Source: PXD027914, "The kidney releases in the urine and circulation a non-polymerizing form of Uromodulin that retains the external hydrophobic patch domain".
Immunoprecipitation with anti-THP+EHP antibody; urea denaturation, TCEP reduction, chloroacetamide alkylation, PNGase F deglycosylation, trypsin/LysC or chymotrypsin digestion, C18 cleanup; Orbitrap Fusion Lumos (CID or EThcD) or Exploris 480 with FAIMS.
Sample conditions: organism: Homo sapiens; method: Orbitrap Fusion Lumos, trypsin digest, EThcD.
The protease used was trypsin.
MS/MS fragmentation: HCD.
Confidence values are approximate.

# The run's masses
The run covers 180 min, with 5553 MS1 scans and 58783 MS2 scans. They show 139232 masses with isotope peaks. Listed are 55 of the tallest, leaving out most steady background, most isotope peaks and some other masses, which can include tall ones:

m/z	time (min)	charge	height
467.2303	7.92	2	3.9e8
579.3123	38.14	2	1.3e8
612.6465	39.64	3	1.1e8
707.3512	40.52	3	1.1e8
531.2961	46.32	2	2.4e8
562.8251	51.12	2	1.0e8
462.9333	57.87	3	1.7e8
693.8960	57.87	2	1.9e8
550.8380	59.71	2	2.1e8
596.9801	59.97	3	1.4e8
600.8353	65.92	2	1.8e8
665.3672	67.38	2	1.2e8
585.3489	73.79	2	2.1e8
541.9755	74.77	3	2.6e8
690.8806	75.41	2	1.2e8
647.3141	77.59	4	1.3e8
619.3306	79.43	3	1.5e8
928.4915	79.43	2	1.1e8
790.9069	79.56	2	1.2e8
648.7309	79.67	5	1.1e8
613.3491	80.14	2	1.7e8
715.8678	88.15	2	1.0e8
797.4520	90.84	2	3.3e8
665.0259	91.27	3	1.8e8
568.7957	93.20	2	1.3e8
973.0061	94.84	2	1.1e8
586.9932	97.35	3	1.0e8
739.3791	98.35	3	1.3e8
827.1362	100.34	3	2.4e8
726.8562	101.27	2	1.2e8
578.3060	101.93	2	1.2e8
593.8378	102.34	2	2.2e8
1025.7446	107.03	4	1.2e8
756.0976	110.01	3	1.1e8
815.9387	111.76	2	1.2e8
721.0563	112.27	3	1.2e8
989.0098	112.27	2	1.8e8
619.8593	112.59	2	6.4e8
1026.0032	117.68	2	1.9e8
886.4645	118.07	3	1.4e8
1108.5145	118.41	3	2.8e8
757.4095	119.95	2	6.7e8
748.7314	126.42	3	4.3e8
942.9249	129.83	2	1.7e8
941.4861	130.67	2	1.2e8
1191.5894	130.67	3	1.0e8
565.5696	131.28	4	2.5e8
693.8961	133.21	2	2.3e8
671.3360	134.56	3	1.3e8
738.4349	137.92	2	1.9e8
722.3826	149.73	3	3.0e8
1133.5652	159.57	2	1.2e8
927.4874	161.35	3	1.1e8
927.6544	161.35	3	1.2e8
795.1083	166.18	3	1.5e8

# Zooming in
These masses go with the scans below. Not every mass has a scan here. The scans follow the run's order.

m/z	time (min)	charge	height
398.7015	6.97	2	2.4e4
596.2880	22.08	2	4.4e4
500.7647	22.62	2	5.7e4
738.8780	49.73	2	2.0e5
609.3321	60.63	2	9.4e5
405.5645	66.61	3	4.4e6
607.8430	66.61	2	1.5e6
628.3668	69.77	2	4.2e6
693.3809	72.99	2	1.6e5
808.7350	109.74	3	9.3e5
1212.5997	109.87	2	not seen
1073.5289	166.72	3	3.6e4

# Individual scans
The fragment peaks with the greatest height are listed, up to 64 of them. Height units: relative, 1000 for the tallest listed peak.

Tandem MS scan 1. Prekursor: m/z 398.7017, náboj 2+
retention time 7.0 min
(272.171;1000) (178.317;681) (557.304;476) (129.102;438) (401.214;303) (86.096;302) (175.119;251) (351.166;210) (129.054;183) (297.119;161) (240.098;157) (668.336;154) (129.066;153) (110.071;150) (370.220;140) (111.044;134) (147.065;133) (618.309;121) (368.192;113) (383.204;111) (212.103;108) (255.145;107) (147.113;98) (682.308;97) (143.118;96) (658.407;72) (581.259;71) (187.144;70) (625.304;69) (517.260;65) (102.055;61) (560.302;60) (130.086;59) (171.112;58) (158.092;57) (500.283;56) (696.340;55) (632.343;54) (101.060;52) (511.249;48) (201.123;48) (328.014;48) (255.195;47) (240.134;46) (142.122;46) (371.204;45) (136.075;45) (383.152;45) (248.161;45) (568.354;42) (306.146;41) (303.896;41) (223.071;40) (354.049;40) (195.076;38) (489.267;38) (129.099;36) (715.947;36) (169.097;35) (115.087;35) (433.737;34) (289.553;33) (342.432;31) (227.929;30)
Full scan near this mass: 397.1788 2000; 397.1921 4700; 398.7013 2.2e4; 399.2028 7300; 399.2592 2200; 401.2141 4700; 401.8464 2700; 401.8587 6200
Match: [-17.0265]-QQGVEPR (99%)
Annotation:
102.055: immonium E
158.092: y1-NH3
175.119: y1
212.103: a2
223.071: b2-NH3
240.098: b2
255.145: y2-NH3
272.171: y2
297.119: b3
383.204: y3-H2O
401.214: y3
500.283: y4
557.304: y5
668.336: y6-NH3

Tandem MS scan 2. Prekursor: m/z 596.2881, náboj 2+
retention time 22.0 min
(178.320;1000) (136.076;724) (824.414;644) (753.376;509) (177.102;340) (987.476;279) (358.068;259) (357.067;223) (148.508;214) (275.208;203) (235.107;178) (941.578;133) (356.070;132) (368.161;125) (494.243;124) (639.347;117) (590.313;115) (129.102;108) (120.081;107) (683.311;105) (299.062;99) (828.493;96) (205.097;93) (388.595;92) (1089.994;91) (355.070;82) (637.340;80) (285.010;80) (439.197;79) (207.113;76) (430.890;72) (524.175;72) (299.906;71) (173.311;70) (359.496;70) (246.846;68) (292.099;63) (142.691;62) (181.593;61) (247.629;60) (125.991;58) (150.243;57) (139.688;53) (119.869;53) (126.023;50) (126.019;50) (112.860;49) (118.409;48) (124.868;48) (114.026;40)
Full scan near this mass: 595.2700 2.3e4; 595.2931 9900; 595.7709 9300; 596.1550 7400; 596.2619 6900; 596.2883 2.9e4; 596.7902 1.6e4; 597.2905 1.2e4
Match: GFYAYEADKK (99%)
Annotation:
120.081: immonium F
129.102: y1-H2O
136.076: immonium Y
177.102: a2
205.097: b2
207.113: YA-CO internal
235.107: YA internal
275.208: y2
368.161: b3
439.197: b4
494.243: y8++
590.313: y5
753.376: y6
824.414: y7
987.476: y8

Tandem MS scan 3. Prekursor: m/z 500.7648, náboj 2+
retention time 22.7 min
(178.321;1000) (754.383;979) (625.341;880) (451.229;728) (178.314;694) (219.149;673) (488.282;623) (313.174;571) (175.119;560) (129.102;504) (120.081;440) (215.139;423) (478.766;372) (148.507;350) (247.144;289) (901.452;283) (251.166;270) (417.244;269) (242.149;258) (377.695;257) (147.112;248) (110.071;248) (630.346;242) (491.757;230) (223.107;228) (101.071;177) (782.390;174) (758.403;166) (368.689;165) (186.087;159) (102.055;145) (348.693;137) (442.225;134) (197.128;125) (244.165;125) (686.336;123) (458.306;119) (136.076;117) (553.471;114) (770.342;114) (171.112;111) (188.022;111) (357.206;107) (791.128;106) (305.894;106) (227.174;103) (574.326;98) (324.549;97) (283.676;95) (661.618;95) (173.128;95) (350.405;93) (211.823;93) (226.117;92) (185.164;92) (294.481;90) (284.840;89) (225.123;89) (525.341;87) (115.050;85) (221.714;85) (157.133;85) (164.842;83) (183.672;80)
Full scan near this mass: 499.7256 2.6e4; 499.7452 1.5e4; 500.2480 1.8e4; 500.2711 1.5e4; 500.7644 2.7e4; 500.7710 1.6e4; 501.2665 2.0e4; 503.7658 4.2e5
Match: VFEHALER (99%)
Annotation:
102.055: immonium E
110.071: immonium H
120.081: immonium F
175.119: y1
219.149: a2
247.144: b2
313.174: y5++
368.689: y6-H2O++
377.695: y6++
417.244: y3
442.225: y7-H2O++
451.229: y7++
488.282: y4
491.757: precursor-H2O++
625.341: y5
754.383: y6
901.452: y7

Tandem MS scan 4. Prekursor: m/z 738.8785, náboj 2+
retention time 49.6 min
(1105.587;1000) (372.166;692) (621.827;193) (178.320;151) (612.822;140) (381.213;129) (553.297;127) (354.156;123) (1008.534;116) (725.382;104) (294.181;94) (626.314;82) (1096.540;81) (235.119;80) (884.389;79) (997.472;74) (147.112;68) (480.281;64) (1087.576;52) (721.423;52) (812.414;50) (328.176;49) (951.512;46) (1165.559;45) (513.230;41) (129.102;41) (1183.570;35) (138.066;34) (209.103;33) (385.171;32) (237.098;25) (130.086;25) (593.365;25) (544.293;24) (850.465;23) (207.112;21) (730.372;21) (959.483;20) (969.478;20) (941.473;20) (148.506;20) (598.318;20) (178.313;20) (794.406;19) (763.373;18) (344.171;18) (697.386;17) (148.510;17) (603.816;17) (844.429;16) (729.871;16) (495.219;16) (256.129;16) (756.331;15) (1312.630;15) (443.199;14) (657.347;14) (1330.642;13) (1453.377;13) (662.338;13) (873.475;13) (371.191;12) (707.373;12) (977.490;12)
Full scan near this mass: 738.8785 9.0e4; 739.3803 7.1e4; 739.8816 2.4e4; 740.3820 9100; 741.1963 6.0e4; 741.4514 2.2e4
Match: YAHPGTEGAIVSFK (99%)
Annotation:
129.102: y1-H2O
130.086: y1-NH3
147.112: y1
207.112: a2
209.103: AH internal
235.119: HP internal
256.129: PGT internal
294.181: y2
344.171: a3
354.156: b3-H2O
371.191: EGAI internal
372.166: b3
381.213: y3
385.171: PGTE internal
480.281: y4
513.230: PGTEGA internal
544.293: y11-H2O++
553.297: y11++
593.365: y5
612.822: y12-H2O++
621.827: y12++
657.347: y13++
721.423: y7
729.871: precursor-H2O++
730.372: precursor-H2O++ isotope
756.331: b7
850.465: y8
884.389: b9
951.512: y9
969.478: a10
997.472: b10
1008.534: y10
1087.576: y11-H2O
1096.540: b11
1105.587: y11
1165.559: b12-H2O
1183.570: b12
1312.630: b13-H2O
1330.642: b13

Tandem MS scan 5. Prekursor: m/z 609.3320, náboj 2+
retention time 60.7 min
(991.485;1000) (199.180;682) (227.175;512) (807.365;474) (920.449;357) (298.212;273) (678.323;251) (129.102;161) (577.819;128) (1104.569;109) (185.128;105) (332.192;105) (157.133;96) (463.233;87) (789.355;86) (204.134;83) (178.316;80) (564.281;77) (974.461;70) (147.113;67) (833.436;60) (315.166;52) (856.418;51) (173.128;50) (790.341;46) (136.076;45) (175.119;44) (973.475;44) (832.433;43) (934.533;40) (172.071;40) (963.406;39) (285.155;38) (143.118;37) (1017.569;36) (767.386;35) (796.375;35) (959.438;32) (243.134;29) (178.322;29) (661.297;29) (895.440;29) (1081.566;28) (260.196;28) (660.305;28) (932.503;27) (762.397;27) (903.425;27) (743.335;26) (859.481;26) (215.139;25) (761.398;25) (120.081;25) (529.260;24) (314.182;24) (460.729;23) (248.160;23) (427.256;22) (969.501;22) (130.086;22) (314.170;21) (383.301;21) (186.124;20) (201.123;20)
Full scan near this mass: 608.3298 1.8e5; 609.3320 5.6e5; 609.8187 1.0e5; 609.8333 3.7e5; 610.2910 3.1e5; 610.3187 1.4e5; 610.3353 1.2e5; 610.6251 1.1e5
Match: LLALENTMQGK (99%)
Annotation:
129.102: y1-H2O
130.086: y1-NH3
147.113: y1
157.133: LA-CO internal
185.128: LA internal
186.124: y2-H2O
199.180: a2
204.134: y2
215.139: LE-CO internal
227.175: b2
243.134: LE internal
298.212: b3
314.170: ALE internal
314.182: y3-H2O
315.166: y3-NH3
332.192: y3
427.256: LALE internal
460.729: y8++
463.233: y4
564.281: y5
661.297: y6-NH3
678.323: y6
789.355: y7-H2O
790.341: y7-NH3
807.365: y7
903.425: y8-NH3
920.449: y8
973.475: y9-H2O
974.461: y9-NH3
991.485: y9
1104.569: y10

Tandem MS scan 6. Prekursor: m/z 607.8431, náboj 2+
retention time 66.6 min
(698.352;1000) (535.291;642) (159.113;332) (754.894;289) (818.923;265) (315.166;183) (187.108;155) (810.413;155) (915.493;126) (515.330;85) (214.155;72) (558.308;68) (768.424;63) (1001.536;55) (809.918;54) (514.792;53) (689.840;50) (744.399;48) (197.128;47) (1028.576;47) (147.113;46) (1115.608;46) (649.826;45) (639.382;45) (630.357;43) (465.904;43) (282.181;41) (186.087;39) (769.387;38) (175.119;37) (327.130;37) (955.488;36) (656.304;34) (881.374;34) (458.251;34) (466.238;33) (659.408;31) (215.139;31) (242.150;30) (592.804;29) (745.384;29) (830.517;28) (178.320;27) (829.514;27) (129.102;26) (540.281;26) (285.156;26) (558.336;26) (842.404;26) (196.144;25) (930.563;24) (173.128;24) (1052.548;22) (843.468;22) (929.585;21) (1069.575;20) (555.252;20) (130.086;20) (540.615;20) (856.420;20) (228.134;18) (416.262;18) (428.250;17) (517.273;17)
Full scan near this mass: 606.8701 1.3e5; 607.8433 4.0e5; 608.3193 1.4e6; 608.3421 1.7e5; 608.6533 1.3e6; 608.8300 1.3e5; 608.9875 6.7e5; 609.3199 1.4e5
Match: VSLFEHELIK (99%)
Annotation:
129.102: y1-H2O
130.086: y1-NH3
147.113: y1
159.113: a2
187.108: b2
282.181: b3-H2O
458.251: y7++
514.792: y8++
558.308: y9++
639.382: y5
768.424: y6
842.404: b7
915.493: y7
955.488: b8
1028.576: y8
1115.608: y9

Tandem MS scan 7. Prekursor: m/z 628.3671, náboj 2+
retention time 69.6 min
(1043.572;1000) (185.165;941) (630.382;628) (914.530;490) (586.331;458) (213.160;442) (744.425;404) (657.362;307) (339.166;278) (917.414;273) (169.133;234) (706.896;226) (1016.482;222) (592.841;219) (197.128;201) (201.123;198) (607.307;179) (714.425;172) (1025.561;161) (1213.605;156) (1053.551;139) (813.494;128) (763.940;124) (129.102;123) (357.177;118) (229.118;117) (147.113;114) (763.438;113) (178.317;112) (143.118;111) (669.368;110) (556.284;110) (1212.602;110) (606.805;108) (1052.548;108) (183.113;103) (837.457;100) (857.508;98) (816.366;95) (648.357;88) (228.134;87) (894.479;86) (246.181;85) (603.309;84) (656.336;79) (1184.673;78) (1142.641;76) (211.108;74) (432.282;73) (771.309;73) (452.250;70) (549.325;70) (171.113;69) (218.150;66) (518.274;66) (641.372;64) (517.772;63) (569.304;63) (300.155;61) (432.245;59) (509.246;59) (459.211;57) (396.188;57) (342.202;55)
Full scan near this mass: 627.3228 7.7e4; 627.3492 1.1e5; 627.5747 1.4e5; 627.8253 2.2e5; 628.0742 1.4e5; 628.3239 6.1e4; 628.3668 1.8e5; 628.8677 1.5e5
Match: LVEGLNPTTLAK (99%)
Annotation:
129.102: y1-H2O
143.118: GL-CO internal
147.113: y1
171.113: GL internal
185.165: a2
201.123: y2-NH3
211.108: VE-H2O internal
213.160: b2
218.150: y2
228.134: LN internal
229.118: VE internal
300.155: EGL internal
342.202: b3
432.282: y4
630.382: y6
744.425: y7
857.508: y8
914.530: y9
1025.561: y10-H2O
1043.572: y10
1142.641: y11
Probably co-isolated: GGGLDRLPAGTGIEPVVTC[+57.0215]SHGEVK [z=4] - y2 246.181, y4 432.245, b6 556.284, y5 569.304, y6 656.336, b7 669.368, y7 816.366, b9 837.457, b10 894.479, y8 917.414, y9 1016.482, b12 1052.548, y11 1212.602

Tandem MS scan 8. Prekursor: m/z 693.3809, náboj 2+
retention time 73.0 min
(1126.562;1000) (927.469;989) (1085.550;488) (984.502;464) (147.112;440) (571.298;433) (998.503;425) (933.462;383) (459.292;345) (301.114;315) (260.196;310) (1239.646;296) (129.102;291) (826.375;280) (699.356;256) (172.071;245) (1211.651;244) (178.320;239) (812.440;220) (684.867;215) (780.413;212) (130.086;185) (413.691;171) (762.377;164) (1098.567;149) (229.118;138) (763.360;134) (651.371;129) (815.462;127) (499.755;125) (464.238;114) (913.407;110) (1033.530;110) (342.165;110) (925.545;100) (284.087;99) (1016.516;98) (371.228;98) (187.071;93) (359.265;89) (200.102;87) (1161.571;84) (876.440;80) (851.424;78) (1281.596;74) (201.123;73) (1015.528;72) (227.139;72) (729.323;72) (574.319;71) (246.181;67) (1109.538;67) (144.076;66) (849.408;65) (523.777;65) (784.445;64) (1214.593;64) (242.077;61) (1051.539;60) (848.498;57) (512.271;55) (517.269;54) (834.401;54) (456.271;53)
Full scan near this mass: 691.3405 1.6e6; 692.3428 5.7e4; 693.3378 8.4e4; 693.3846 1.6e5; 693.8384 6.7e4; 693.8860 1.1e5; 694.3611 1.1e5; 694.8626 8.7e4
Match: RLWDQIDAQIK (99%)
Annotation:
129.102: y1-H2O
130.086: y1-NH3
147.112: y1
187.071: DA internal
200.102: AQ internal
201.123: ID-CO internal
229.118: ID internal
260.196: y2
371.228: y3-NH3
456.271: b3
459.292: y4
464.238: b7++
499.755: b8++
571.298: b4
574.319: y5
684.867: precursor-NH3++
699.356: b5
784.445: a6
812.440: b6
815.462: y7
927.469: b7
998.503: b8
1098.567: a9
1109.538: b9-NH3
1126.562: b9
1211.651: y10-H2O
1239.646: b10
Probably co-isolated: NGETGFEYELVK [z=2] - b2 172.071, y2 246.181, b3 301.114, y3 359.265, y5 651.371, y6 780.413, y8 984.502, y9 1085.550, y10 1214.593

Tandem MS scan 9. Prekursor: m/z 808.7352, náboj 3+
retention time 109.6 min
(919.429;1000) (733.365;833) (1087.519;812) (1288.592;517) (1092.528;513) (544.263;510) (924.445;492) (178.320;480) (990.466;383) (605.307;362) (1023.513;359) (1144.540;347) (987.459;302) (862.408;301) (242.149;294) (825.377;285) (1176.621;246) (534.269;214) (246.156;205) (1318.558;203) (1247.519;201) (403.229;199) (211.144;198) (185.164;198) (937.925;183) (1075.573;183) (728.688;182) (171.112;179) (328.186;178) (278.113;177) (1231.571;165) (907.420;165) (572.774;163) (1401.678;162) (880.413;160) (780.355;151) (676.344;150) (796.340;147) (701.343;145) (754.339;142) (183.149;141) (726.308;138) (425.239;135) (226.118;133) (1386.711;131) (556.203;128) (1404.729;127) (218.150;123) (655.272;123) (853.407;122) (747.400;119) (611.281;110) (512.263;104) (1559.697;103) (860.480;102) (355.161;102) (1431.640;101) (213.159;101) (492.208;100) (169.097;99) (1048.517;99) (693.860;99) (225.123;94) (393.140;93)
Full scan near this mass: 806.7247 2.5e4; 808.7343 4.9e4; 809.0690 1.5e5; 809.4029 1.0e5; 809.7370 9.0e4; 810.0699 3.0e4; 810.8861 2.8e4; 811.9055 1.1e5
Match: AVYNYDVVVLGSGPAGEGAAMNAAK (99%)
Annotation:
169.097: PA internal
171.112: b2
185.164: VL-CO internal
213.159: VL internal
218.150: y2
226.118: GPA internal
278.113: YN internal
355.161: PAGE internal
393.140: NYD internal
403.229: y4
492.208: NYDV internal
534.269: y5
544.263: y12++
556.203: YNYD internal
572.774: y13++
605.307: y6
611.281: b5
676.344: y7
701.343: y16++
726.308: b6
733.365: y8
825.377: b7
862.408: y9
907.420: b8-NH3
919.429: y10
924.445: b8
990.466: y11
1023.513: b9
1087.519: y12
1144.540: y13
1231.571: y14
1288.592: y15
1401.678: y16

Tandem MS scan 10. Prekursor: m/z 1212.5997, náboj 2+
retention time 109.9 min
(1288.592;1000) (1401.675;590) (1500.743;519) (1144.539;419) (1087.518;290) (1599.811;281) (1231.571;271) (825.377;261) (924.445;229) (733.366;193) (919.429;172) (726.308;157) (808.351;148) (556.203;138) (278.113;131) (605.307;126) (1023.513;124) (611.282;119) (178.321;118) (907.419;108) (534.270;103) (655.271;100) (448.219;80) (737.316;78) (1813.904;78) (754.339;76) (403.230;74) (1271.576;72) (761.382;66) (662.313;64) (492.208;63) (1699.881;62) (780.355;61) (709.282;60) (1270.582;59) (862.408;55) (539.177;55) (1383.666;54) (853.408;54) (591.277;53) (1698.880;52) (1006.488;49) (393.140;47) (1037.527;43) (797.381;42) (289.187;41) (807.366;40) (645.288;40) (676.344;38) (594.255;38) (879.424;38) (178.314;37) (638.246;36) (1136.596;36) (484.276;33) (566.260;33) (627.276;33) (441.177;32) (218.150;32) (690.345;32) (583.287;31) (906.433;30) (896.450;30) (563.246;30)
Same neutral mass as scan 9, in a different charge state and at about the same time. Shared peaks include that scan's y8, y9, y10, y12, y13, y14, y15 and y16.
Match: AVYNYDVVVLGSGPAGEGAAMNAAK (99%)
Annotation:
218.150: y2
278.113: YN internal
289.187: y3
393.140: NYD internal
403.230: y4
441.177: YNY internal
448.219: b4
492.208: NYDV internal
534.270: y5
556.203: YNYD internal
583.287: a5
594.255: b5-NH3
605.307: y6
611.282: b5
676.344: y7
709.282: b6-NH3
726.308: b6
733.366: y8
797.381: a7
807.366: b7-H2O
808.351: b7-NH3
825.377: b7
862.408: y9
896.450: a8
906.433: b8-H2O
907.419: b8-NH3
919.429: y10
924.445: b8
1006.488: b9-NH3
1023.513: b9
1087.518: y12
1136.596: b10
1144.539: y13
1231.571: y14
1270.582: y15-H2O
1271.576: y15-NH3
1288.592: y15
1383.666: y16-H2O
1401.675: y16
1500.743: y17
1599.811: y18
1698.880: y19
1699.881: y19 isotope
1813.904: y20

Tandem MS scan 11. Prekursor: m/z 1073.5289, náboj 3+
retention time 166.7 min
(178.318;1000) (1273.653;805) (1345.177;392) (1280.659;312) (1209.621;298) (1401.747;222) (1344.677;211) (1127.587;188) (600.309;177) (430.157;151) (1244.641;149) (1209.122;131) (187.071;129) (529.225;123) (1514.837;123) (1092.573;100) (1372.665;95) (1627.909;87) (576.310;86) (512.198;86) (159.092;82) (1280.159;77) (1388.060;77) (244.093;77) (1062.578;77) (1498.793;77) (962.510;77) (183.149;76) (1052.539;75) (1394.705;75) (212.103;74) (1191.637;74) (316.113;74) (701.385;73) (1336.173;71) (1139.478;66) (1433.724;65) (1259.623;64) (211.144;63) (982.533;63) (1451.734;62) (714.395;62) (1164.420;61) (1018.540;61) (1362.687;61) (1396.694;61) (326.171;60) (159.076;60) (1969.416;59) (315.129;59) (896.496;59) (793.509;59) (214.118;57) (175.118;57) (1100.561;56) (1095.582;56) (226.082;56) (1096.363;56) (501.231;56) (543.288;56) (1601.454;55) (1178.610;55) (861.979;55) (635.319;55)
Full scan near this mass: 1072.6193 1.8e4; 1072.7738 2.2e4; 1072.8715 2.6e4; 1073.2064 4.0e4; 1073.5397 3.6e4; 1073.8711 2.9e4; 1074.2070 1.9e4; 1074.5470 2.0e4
Match: DAENVEAAYAFMNYLLKPDVMAAITNSVR selected as M+2 (99%)
Annotation:
159.076: a2
175.118: y1
187.071: b2
315.129: AEN internal
316.113: b3
430.157: b4
501.231: a5
512.198: b5-NH3
529.225: b5
576.310: y5
701.385: y13++
962.510: y9
1018.540: y18++
1127.587: y20++
1209.122: y21++
1209.621: y21++ isotope
1244.641: y22++
1273.653: y12
1280.159: y23++
1280.659: y23++ isotope
1336.173: y24-NH3++
1344.677: y24++
1345.177: y24++ isotope
1401.747: y13
1514.837: y14
1627.909: y15

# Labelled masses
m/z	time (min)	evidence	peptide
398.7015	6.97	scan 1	[-17.0265]-QQGVEPR
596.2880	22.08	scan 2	GFYAYEADKK
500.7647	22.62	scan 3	VFEHALER
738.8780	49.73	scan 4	YAHPGTEGAIVSFK
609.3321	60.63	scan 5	LLALENTMQGK
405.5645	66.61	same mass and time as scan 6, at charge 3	VSLFEHELIK
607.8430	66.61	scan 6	VSLFEHELIK
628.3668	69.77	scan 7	LVEGLNPTTLAK
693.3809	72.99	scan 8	RLWDQIDAQIK
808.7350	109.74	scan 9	AVYNYDVVVLGSGPAGEGAAMNAAK
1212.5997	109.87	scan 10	AVYNYDVVVLGSGPAGEGAAMNAAK
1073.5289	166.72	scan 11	DAENVEAAYAFMNYLLKPDVMAAITNSVR selected as M+2